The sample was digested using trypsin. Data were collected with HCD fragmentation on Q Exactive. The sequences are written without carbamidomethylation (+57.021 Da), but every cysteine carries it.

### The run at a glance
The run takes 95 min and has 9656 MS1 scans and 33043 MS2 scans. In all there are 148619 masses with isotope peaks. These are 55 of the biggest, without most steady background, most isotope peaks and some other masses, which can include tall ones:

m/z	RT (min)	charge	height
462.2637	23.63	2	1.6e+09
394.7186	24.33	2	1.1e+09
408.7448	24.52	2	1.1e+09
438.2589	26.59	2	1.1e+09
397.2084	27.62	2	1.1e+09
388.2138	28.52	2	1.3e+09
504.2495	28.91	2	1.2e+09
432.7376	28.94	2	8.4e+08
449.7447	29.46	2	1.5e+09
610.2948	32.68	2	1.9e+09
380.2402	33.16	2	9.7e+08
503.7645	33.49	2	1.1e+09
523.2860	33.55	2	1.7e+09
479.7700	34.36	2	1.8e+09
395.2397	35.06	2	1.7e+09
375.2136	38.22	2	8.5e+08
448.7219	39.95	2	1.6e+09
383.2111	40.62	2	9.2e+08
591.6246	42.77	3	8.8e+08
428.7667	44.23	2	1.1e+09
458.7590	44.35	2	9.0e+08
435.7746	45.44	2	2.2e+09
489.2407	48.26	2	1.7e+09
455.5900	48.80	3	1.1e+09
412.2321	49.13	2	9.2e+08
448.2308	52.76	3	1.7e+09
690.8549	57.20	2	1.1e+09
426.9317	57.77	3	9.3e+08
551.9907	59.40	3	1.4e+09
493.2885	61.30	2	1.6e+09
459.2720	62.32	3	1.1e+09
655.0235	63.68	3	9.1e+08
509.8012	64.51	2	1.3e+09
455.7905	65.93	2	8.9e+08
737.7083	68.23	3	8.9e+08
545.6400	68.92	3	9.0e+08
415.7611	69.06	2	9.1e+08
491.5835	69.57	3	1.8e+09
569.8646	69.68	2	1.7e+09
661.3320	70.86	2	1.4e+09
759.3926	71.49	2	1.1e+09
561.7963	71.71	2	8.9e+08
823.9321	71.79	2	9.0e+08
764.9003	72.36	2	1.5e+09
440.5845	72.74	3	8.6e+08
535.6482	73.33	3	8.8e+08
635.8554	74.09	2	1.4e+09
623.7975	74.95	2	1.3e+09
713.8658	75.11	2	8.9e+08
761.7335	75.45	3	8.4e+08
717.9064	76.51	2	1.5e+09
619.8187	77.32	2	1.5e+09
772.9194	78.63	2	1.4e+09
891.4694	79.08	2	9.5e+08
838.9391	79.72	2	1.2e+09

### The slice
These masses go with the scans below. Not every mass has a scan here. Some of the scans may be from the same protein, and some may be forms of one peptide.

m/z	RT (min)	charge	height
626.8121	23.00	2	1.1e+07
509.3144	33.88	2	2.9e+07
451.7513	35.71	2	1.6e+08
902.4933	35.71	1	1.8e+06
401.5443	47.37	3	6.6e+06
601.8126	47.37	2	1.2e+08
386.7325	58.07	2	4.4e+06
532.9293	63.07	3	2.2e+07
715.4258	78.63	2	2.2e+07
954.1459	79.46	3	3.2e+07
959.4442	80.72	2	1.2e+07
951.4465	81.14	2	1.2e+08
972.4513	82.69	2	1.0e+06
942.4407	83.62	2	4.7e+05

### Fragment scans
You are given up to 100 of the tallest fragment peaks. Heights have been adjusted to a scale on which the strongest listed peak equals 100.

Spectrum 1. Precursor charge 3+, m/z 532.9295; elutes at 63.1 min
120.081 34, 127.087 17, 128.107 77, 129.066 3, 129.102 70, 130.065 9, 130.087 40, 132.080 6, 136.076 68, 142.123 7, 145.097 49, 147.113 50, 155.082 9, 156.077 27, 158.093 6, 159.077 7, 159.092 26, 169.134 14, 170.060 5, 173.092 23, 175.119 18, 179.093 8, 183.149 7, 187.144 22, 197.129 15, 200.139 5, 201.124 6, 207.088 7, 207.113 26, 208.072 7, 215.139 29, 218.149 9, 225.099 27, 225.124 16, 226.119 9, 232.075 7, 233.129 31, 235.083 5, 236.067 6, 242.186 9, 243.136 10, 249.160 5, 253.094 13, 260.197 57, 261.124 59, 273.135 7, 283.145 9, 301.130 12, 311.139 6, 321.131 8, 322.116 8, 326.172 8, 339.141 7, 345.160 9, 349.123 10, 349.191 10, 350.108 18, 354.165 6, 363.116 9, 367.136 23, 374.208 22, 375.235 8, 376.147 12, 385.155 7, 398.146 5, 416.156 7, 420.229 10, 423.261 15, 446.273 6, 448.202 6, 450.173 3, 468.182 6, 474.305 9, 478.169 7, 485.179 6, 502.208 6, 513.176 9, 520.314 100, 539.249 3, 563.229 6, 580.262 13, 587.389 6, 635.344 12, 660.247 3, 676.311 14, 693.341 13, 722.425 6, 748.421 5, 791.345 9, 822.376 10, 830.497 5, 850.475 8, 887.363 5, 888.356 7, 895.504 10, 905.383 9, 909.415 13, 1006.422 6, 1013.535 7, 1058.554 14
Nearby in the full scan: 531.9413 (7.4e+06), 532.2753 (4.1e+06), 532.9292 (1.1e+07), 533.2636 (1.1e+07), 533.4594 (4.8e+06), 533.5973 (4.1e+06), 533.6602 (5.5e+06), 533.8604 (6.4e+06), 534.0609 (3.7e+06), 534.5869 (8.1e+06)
Peak labels:
Imm-F	120.081
y1-18	129.102
y1-17	130.087
Imm-Y	136.076
a2	145.097
y1	147.113
b2-18	155.082
b2	173.092
y2-18	242.186
y2	260.197
int. IDP	326.172
int. NDH	367.136
int. PYL	374.208
int. DHY	416.156
y3	423.261
int. HYF	448.202
int. TNDH	468.182
y4	520.314
int. YFID	539.249
int. DHYF	563.229
y5	635.344
y6	748.421
y8	1058.554
Top hit: ATNDHYFIDPYLK (0.99)

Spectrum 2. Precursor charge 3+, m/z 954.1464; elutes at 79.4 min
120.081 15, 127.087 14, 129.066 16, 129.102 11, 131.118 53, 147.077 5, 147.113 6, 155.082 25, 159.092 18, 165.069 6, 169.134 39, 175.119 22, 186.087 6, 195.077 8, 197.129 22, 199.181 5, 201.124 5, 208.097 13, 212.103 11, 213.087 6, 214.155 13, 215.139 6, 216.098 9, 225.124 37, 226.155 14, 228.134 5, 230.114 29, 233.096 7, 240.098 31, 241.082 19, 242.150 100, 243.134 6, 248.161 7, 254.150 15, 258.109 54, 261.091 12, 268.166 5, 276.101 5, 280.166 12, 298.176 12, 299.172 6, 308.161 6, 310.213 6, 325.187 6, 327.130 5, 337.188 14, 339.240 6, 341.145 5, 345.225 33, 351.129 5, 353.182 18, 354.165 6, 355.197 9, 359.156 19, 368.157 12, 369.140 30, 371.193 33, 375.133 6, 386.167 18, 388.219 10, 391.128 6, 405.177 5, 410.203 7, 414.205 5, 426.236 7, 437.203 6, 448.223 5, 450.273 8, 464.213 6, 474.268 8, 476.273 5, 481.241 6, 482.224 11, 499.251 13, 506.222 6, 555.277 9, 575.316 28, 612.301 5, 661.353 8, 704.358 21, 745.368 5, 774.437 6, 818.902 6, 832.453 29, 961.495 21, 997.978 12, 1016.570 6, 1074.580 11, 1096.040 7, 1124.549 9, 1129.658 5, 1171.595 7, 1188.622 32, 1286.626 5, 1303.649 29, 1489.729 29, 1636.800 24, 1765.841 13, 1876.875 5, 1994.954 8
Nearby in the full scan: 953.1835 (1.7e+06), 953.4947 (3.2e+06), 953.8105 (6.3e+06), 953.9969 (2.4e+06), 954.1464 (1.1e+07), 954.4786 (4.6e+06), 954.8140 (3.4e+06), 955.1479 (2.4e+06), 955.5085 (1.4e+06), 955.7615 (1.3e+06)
Peak labels:
Imm-F	120.081
int. GP-28	127.087
int. GP	155.082
Imm-W	159.092
int. PV-28	169.134
y1	175.119
int. PV	197.129
int. VT	201.124
int. TQ-18	212.103
a2	214.155
int. LE-28	215.139
b2-17	225.124
int. NL	228.134
int. TQ	230.114
int. QE-18	240.098
b2	242.150
int. LE	243.134
int. GPV	254.150
int. QE	258.109
int. LGP	268.166
int. PVT-18	280.166
int. PVT	298.176
int. QLG	299.172
int. TQE-18	341.145
y3	345.225
b3-18	353.182
b3-17	354.165
int. GPVT	355.197
int. TQE	359.156
int. QEQ-18	368.157
b3	371.193
int. QEQ	386.167
int. QEF	405.177
int. PVTQ	426.236
y4	474.268
b4-18	481.241
b4-17	482.224
b4	499.251
int. TQEF	506.222
int. PVTQE	555.277
y5	575.316
y6	704.358
y12^2	745.368
y13^2	818.902
y7	832.453
y8	961.495
y16^2	997.978
y9	1074.580
y18^2	1096.040
y19^2	1124.549
y10-17	1171.595
y10	1188.622
b22^2	1286.626
y11	1303.649
y12	1489.729
y13	1636.800
y14	1765.841
y15-17	1876.875
y16	1994.954
Top hit: LQEQLGPVTQEFWDNLEKETEGLR selected as M+1 (0.99)

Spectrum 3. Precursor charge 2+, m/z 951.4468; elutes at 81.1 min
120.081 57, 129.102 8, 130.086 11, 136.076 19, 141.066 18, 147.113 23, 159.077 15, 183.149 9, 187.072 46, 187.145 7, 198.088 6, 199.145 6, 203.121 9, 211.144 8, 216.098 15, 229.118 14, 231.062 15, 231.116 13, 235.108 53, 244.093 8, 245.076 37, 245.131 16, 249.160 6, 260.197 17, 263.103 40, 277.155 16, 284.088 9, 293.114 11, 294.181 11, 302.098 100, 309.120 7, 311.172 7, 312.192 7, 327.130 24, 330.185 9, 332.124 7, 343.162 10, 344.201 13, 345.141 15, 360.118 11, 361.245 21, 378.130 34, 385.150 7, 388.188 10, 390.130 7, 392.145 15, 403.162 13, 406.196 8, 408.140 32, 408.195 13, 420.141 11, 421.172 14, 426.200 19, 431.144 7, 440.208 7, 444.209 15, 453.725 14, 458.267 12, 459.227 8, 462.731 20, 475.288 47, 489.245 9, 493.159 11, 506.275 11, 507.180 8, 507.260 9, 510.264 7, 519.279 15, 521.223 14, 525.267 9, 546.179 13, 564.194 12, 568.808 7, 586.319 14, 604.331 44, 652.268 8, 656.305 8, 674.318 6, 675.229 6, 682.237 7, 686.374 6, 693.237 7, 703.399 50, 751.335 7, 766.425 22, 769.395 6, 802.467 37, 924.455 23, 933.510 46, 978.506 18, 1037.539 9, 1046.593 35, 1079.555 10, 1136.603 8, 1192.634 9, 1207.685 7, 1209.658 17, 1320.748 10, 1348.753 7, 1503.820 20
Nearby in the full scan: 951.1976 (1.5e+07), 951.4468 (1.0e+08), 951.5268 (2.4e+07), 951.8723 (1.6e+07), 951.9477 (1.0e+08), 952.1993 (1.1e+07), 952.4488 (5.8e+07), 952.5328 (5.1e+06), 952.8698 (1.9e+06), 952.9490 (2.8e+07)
Peak labels:
Imm-F	120.081
y1-18	129.102
y1-17	130.086
Imm-Y	136.076
y1	147.113
a2	159.077
b2	187.072
int. NT-18	198.088
int. VV	199.145
int. MV-28	203.121
int. NT	216.098
int. VE	229.118
int. DD	231.062
int. MV	231.116
int. DF-28	235.108
int. EN	244.093
int. DE	245.076
int. LM	245.131
int. YL-28	249.160
y2	260.197
int. DF	263.103
int. YL	277.155
b3-18	284.088
int. EY	293.114
b3	302.098
int. ENT-18	327.130
int. MVV	330.185
int. VEN	343.162
int. LMV	344.201
int. ENT	345.141
y3	361.245
int. DDF	378.130
int. EYL-18	388.188
int. DEY-18	390.130
int. FDE	392.145
int. EYL	406.196
int. DEY	408.140
int. YLM	408.195
int. VENT	444.209
int. MVVE	459.227
y4	475.288
int. DDFD	493.159
int. DEYL	521.223
b5-18	546.179
b5	564.194
y5-18	586.319
y5	604.331
b6-18	675.229
y6-17	686.374
b6	693.237
y6	703.399
y7	802.467
y8	933.510
y9	1046.593
y10-17	1192.634
y10	1209.658
Top hit: ADDFDEYLMVVENTIK (0.99)

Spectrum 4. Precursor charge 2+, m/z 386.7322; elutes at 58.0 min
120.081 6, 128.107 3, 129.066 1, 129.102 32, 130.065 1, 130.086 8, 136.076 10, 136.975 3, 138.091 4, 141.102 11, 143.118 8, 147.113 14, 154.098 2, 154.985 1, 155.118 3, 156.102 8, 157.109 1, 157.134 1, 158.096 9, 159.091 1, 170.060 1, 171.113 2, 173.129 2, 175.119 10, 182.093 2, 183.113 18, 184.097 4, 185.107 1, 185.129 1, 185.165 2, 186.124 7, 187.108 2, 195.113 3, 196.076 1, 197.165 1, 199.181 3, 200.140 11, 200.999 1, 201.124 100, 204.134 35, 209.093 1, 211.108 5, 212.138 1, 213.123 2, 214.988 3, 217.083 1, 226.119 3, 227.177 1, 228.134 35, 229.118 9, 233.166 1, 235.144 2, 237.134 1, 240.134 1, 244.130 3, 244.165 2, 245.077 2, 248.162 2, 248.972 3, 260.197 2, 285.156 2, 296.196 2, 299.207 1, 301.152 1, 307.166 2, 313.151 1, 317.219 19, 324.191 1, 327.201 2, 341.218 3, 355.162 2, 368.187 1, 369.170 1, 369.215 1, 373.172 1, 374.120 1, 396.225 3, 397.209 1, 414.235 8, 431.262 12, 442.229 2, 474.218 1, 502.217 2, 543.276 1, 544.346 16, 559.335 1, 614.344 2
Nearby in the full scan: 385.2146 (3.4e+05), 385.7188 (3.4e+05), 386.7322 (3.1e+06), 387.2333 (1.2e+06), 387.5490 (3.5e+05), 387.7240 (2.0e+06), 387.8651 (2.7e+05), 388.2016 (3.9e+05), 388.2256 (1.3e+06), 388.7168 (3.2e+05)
Peak labels:
y1-18	129.102
y1-17	130.086
int. IG-28	143.118
y1	147.113
int. IG	171.113
y2-18	186.124
y2-17	187.108
int. LL-28	199.181
int. LN-28	200.140
a2	201.124
y2	204.134
b2-18	211.108
int. LL	227.177
int. LN	228.134
b2	229.118
int. NIG	285.156
y3-18	299.207
y3	317.219
b3-18	324.191
int. LLN	341.218
y4-17	414.235
y4	431.262
y5	544.346
Top hit: DLLNIGK (0.40); or DILNIGK (0.40); or none of these (0.20)

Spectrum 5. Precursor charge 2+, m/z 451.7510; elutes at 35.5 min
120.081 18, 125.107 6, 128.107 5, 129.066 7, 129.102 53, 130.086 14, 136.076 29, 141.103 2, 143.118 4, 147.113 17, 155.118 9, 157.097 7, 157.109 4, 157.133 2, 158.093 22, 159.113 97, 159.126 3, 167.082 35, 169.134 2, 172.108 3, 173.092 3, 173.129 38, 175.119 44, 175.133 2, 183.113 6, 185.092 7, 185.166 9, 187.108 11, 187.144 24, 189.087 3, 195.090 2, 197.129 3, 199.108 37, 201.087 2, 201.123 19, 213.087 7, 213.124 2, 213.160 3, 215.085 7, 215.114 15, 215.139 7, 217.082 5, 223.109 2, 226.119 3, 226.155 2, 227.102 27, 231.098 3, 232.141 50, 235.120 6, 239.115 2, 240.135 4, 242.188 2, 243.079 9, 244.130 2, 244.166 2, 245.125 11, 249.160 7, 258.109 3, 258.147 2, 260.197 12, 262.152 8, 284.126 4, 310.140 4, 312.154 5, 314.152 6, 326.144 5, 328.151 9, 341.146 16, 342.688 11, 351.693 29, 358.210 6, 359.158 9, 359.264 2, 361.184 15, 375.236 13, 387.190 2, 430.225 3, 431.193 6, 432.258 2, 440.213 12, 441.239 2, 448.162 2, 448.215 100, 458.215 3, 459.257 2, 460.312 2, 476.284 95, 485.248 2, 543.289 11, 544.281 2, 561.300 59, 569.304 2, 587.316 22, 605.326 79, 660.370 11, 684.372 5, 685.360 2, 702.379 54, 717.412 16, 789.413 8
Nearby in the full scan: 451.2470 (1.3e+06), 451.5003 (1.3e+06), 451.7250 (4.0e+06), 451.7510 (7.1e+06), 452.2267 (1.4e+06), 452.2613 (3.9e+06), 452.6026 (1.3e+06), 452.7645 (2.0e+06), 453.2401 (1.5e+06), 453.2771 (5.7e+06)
Peak labels:
y1-18	157.109
y1-17	158.093
a2	173.129
y1	175.119
b2-18	183.113
b2	201.123
y2-17	245.125
y2	262.152
int. PET-18	310.140
int. PET	328.151
y6-18^2	342.688
y6^2	351.693
y3-17	358.210
y3	375.236
y4-17	459.257
y4	476.284
y5-18	587.316
y5	605.326
y6-18	684.372
y6	702.379
y7	789.413
Top hit: LSPETLSR (0.99)

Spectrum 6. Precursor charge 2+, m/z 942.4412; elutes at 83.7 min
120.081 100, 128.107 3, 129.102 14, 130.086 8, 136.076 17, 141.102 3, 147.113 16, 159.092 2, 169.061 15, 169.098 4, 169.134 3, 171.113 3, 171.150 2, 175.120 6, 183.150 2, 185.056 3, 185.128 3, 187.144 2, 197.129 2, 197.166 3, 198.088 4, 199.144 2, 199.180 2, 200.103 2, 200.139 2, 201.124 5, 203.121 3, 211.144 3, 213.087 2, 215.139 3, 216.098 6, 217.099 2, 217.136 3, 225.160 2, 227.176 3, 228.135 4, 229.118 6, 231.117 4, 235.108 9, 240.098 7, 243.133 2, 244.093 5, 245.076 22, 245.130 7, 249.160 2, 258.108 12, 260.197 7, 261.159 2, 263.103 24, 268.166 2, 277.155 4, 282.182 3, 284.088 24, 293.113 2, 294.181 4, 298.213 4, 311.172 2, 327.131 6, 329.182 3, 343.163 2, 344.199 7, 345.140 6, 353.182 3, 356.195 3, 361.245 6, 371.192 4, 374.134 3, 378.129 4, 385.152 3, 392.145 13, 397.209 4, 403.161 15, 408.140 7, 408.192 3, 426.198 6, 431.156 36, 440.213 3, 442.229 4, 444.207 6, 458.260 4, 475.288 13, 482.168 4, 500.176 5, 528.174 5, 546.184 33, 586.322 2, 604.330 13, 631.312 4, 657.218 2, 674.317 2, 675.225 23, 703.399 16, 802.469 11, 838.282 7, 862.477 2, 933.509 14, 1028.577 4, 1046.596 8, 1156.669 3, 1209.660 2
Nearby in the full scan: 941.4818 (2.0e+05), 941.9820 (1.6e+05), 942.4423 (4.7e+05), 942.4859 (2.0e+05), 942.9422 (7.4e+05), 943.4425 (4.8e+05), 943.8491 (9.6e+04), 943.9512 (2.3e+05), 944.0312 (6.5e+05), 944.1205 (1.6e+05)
Against scan 3, the neutral mass is about 18.01 Da lighter. The peaks in common include scan 3's y3, y4, y5, y6, y7, y8, y9 and y10. Moved by the same mass: that scan's b2 to 169.061, b3 to 284.088, b5 to 546.184, b6 to 675.225.
Peak labels:
Imm-F	120.081
y1-18	129.102
y1-17	130.086
Imm-Y	136.076
y1	147.113
b2	169.061
int. VV-28	171.150
int. TI-28	187.144
int. TI-18	197.129
int. NT-18	198.088
int. VV	199.144
int. VE-28	201.124
int. MV-28	203.121
int. TI	215.139
int. NT	216.098
int. LM-28	217.136
int. VE	229.118
int. MV	231.117
int. DF-28	235.108
int. EN	244.093
int. DE	245.076
int. LM	245.130
int. YL-28	249.160
y2	260.197
int. DF	263.103
int. YL	277.155
b3	284.088
int. EY	293.113
int. NTI-18	311.172
int. ENT-18	327.131
int. NTI	329.182
int. VEN	343.163
int. LMV	344.199
int. ENT	345.140
y3	361.245
int. FDE-18	374.134
int. DFD	378.129
int. FDE	392.145
a4	403.161
int. DEY	408.140
b4	431.156
int. VVEN	442.229
int. VENT	444.207
y4-17	458.260
y4	475.288
b5-18	528.174
b5	546.184
y5-18	586.322
y5	604.330
b6-18	657.218
b6	675.225
y6	703.399
y7	802.469
b7	838.282
y8	933.509
y9-18	1028.577
y9	1046.596
y10	1209.660
Top hit: AD(-18.01)DFDEYLMVVENTIK (0.85); or none of these (0.15)

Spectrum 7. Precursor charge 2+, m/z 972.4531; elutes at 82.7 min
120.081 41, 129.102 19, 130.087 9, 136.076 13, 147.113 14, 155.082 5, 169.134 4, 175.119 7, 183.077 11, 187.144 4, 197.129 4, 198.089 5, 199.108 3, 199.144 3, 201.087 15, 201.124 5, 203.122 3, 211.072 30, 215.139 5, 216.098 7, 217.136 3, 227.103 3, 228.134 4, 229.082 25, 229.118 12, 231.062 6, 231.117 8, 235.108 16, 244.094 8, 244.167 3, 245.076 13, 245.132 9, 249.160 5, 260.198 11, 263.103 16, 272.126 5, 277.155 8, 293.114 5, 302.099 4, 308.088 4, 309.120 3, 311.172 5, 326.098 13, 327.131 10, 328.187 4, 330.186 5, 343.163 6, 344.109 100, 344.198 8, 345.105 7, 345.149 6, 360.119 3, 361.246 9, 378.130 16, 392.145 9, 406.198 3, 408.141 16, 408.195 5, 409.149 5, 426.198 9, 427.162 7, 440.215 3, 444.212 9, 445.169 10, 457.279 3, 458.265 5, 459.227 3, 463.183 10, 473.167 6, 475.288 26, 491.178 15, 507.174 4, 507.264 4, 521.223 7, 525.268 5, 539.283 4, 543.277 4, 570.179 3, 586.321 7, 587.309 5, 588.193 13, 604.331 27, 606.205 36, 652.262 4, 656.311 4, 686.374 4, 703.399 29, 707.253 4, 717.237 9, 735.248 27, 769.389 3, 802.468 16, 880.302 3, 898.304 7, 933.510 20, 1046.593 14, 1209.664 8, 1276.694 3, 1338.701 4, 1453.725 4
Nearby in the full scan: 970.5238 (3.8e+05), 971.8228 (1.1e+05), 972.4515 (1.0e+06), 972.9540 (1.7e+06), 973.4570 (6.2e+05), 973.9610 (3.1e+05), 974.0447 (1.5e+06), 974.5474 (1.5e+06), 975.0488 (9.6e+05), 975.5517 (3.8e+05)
Compared with scan 3, this peptide measures about 42.01 Da heavier. Recurring here: scan 3's y3, y4, y5, y6, y7, y8, y9 and y10. Moved by the same mass: that scan's b2 to 229.082, b3 to 344.109, b5 to 606.205, b6 to 735.248.
Peak labels:
Imm-F	120.081
y1-18	129.102
y1-17	130.087
Imm-Y	136.076
y1	147.113
int. TI-28	187.144
int. TI-18	197.129
int. NT-18	198.089
int. VV	199.144
a2	201.087
int. VE-28	201.124
int. MV-28	203.122
b2-18	211.072
int. TI	215.139
int. NT	216.098
int. LM-28	217.136
b2	229.082
int. VE	229.118
int. DD	231.062
int. MV	231.117
int. DF-28	235.108
int. EN	244.094
int. DE	245.076
int. LM	245.132
int. YL-28	249.160
y2	260.198
int. DF	263.103
int. YL	277.155
int. EY	293.114
b3-18	326.098
int. VVE	328.187
int. MVV	330.186
int. VEN	343.163
b3	344.109
y3	361.246
int. DDF	378.130
int. FDE	392.145
int. EYL	406.198
int. DEY	408.141
int. YLM	408.195
int. VENT	444.212
y4-18	457.279
y4-17	458.265
int. MVVE	459.227
a4	463.183
b4-18	473.167
y4	475.288
b4	491.178
int. DFDE	507.174
int. YLMV	507.264
int. DEYL	521.223
y5-18	586.321
y5-17	587.309
b5-18	588.193
y5	604.331
b5	606.205
y6-17	686.374
y6	703.399
a6	707.253
b6-18	717.237
b6	735.248
y7	802.468
b7-18	880.302
b7	898.304
y8	933.510
y9	1046.593
y10	1209.664
y11	1338.701
y12	1453.725
Top hit: (+42.01)-ADDFDEYLMVVENTIK (0.85); or none of these (0.15)

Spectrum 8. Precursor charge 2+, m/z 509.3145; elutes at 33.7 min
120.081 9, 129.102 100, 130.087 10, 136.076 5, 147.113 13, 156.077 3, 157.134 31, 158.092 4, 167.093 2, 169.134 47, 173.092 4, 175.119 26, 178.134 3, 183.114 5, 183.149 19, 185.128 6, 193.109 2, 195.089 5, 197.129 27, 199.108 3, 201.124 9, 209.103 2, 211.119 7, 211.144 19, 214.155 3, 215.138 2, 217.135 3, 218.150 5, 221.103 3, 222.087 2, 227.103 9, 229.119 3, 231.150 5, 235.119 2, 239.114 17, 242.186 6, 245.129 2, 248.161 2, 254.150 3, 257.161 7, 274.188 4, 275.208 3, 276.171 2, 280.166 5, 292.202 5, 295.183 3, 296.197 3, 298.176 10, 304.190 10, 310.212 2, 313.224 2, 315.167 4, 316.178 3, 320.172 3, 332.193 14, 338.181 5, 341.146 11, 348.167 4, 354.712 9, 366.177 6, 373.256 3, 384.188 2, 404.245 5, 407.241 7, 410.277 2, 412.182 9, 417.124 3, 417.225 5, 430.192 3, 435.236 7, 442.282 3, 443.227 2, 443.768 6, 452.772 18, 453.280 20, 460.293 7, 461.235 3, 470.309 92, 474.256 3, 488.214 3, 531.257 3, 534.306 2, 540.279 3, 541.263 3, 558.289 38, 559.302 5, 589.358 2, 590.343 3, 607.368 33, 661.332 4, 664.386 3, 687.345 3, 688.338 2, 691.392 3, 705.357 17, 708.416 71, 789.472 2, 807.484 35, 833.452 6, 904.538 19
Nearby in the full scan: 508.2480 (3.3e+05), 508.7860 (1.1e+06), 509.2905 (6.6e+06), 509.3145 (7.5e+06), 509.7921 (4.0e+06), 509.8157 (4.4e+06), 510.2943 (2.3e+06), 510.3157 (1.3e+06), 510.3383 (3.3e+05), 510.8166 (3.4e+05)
Peak labels:
y1-17	158.092
int. PV-28	169.134
y1	175.119
int. VT-18	183.114
a2	183.149
int. PV	197.129
int. VT	201.124
int. TH-28	211.119
b2	211.144
int. TH-18	221.103
int. HP	235.119
int. TH	239.114
y2-17	257.161
y2	274.188
int. PVT-18	280.166
b3-18	292.202
int. PVV	296.197
int. PVT	298.176
y5^2	304.190
b3	310.212
int. VTH-18	320.172
int. VTH	338.181
y6^2	354.712
y3	373.256
y7^2	404.245
int. PVTH	435.236
y8-18^2	443.768
y8^2	452.772
y4-17	453.280
y4	470.309
y5-17	590.343
y5	607.368
y6-17	691.392
y6	708.416
y7-18	789.472
y7	807.484
y8	904.538
Top hit: LPVTHPVVR (0.99)

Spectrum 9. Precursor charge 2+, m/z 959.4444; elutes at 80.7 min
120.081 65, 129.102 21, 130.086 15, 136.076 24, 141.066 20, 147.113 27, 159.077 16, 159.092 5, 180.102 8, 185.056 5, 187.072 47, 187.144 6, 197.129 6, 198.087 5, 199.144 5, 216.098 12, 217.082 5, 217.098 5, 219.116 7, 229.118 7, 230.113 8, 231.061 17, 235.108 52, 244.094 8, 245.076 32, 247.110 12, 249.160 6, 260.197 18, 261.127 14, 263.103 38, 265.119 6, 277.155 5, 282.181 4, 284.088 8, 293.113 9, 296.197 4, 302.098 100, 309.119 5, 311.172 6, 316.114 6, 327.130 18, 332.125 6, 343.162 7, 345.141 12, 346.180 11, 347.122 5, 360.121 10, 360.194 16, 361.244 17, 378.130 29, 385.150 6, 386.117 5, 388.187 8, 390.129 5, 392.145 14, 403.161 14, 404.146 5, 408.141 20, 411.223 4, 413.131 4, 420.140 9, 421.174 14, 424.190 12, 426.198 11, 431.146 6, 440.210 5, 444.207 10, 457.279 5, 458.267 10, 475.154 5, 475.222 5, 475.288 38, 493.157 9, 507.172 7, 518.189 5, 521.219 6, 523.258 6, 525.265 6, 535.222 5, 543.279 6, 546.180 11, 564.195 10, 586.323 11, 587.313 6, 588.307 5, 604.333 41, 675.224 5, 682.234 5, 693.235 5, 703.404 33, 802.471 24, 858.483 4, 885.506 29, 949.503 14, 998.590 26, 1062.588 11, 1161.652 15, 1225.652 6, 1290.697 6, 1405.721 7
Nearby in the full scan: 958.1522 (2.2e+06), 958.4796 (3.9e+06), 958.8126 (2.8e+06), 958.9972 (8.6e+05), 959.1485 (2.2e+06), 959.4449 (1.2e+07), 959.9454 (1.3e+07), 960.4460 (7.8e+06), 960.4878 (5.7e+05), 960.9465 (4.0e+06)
Relative to scan 3, the neutral mass is about 16.00 Da heavier. Recurring here: scan 3's b6, y1, y2, y3, y4, y5, y6 and y7. Moved by the same mass: scan 3's y8 to 949.503, y9 to 1062.588, y10 to 1225.652.
Peak labels:
Imm-F	120.081
y1-18	129.102
y1-17	130.086
Imm-Y	136.076
y1	147.113
a2	159.077
b2	187.072
int. NT-18	198.087
int. VV	199.144
int. NT	216.098
int. DE-28	217.082
int. M(+15.99)V-28	219.116
int. VE	229.118
int. DD	231.061
int. DF-28	235.108
int. EN	244.094
int. DE	245.076
int. M(+15.99)V	247.110
int. YL-28	249.160
y2	260.197
int. LM(+15.99)	261.127
int. DF	263.103
int. EY-28	265.119
int. YL	277.155
b3-18	284.088
int. EY	293.113
b3	302.098
int. ENT-18	327.130
int. VEN	343.162
int. ENT	345.141
int. M(+15.99)VV	346.180
int. LM(+15.99)V	360.194
y3	361.244
int. DDF	378.130
int. DEY-18	390.129
int. FDE	392.145
int. DEY	408.141
int. YLM(+15.99)	424.190
int. VENT	444.207
y4-18	457.279
int. M(+15.99)VVE	475.222
y4	475.288
int. DDFD	493.157
int. DFDE	507.172
int. YLM(+15.99)V	523.258
b5-18	546.180
b5	564.195
y5-18	586.323
y5	604.333
b6-18	675.224
b6	693.235
y6	703.404
y7	802.471
y8-64	885.506
y8	949.503
y9-64	998.590
y9	1062.588
y10-64	1161.652
y10	1225.652
y11-64	1290.697
y12-64	1405.721
Top hit: ADDFDEYLM(+15.99)VVENTIK (0.99)

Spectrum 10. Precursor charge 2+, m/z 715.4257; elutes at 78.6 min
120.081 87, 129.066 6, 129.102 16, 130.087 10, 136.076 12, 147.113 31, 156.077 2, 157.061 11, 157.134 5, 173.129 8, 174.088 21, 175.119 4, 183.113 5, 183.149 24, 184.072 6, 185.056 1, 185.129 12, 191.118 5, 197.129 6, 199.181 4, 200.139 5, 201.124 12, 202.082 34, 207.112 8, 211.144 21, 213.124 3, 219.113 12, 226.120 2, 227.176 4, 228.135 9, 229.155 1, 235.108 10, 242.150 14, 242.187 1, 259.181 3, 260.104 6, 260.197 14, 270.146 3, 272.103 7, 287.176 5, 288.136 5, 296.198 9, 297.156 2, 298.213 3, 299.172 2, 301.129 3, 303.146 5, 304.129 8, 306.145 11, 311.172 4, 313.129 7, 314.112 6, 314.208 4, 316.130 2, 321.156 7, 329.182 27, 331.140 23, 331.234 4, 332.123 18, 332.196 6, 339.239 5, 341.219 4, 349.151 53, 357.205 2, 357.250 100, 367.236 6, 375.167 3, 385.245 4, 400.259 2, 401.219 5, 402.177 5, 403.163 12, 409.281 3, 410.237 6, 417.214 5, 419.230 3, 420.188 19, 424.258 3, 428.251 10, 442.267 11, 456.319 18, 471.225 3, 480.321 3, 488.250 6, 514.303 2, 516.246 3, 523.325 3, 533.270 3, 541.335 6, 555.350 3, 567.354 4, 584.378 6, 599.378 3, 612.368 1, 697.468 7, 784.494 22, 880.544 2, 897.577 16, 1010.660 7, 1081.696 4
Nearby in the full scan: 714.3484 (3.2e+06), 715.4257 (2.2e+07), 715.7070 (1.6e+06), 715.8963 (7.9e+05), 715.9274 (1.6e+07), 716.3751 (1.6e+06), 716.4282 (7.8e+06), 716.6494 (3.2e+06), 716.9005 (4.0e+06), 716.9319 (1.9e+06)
Peak labels:
Imm-F	120.081
y1-18	129.102
y1-17	130.087
y1	147.113
int. AL-28	157.134
int. LS-28	173.129
a2	174.088
int. LS-18	183.113
int. PL-28	183.149
b2-18	184.072
b2-17	185.056
int. AL	185.129
int. FA-28	191.118
int. VP	197.129
int. LL-28	199.181
int. QV-28	200.139
int. LS	201.124
b2	202.082
int. SF-28	207.112
int. PL	211.144
int. FA	219.113
int. LL	227.176
int. QV	228.135
int. SF	235.108
int. LQ	242.150
y2-18	242.187
y2	260.197
int. SFA-18	288.136
int. LLS-18	296.198
int. ALL	298.213
int. SFA	306.145
int. SLQ-18	311.172
int. LLS	314.208
a3	321.156
int. SLQ	329.182
b3-18	331.140
b3-17	332.123
int. FAL	332.196
y3-18	339.239
int. LQV	341.219
b3	349.151
y3	357.250
int. ALLS	385.245
b4-18	402.177
b4-17	403.163
int. SFAL	419.230
b4	420.188
int. SLQV	428.251
int. LSLQ	442.267
y4	456.319
b5-17	516.246
b5	533.270
y5-17	567.354
y5	584.378
y6	697.468
y7	784.494
y8-17	880.544
y8	897.577
y9	1010.660
y10	1081.696
Top hit: NSFALLSLQVPLK (0.99)

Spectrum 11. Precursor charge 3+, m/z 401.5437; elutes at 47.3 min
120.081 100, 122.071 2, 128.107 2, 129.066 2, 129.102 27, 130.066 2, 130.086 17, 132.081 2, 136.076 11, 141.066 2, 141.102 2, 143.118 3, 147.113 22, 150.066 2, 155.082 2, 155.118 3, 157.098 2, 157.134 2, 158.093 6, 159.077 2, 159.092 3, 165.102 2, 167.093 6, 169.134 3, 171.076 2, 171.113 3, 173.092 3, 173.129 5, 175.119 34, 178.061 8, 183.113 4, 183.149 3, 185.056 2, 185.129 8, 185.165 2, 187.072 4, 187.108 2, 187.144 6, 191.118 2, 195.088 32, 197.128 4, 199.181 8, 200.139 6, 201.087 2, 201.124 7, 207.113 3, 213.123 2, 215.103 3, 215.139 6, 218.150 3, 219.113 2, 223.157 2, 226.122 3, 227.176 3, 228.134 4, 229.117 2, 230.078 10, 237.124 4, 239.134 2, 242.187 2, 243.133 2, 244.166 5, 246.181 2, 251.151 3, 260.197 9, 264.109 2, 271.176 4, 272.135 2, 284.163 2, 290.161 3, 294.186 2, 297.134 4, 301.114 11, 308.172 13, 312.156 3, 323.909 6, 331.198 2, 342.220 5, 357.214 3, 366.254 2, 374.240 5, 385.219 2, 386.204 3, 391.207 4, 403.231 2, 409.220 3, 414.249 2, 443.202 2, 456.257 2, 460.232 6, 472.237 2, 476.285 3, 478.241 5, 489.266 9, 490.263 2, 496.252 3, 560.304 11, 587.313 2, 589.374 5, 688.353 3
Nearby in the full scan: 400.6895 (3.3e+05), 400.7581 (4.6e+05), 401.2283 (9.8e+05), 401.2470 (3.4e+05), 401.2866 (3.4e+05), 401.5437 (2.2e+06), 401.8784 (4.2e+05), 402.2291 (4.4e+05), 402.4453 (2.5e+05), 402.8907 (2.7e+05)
Peak labels:
Imm-F	120.081
y1-18	129.102
y1-17	130.086
y1	147.113
int. AD-28	159.077
a2	167.093
int. AD	187.072
int. LT-28	187.144
int. FA-28	191.118
b2	195.088
int. LT-18	197.128
int. NL-28	200.139
int. LT	215.139
int. FA	219.113
int. HL-28	223.157
int. NL	228.134
int. DN	230.078
y2-18	242.187
int. HL	251.151
y2	260.197
b3-18	290.161
int. ADN	301.114
b3	308.172
y3-17	357.214
y3	374.240
b4-18	391.207
b4	409.220
y4-17	472.237
b5-18	478.241
y4	489.266
b5	496.252
y5	560.304
Top hit: GHLTSFADNLK (0.99)

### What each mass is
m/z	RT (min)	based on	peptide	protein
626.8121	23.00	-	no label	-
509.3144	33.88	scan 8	LPVTHPVVR	-
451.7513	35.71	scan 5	LSPETLSR	-
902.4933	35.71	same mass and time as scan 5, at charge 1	LSPETLSR	-
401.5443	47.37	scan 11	GHLTSFADNLK	-
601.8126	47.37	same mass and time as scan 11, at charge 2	GHLTSFADNLK	-
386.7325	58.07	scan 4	DLLNIGK (I or L uncertain)	arcA
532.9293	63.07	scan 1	ATNDHYFIDPYLK	-
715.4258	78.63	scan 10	NSFALLSLQVPLK	-
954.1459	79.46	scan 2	LQEQLGPVTQEFWDNLEKETEGLR selected as M+1	-
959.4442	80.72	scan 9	ADDFDEYLM(+15.99)VVENTIK	-
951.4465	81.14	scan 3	ADDFDEYLMVVENTIK	-
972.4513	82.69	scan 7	(+42.01)-ADDFDEYLMVVENTIK	-
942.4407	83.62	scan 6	AD(-18.01)DFDEYLMVVENTIK	-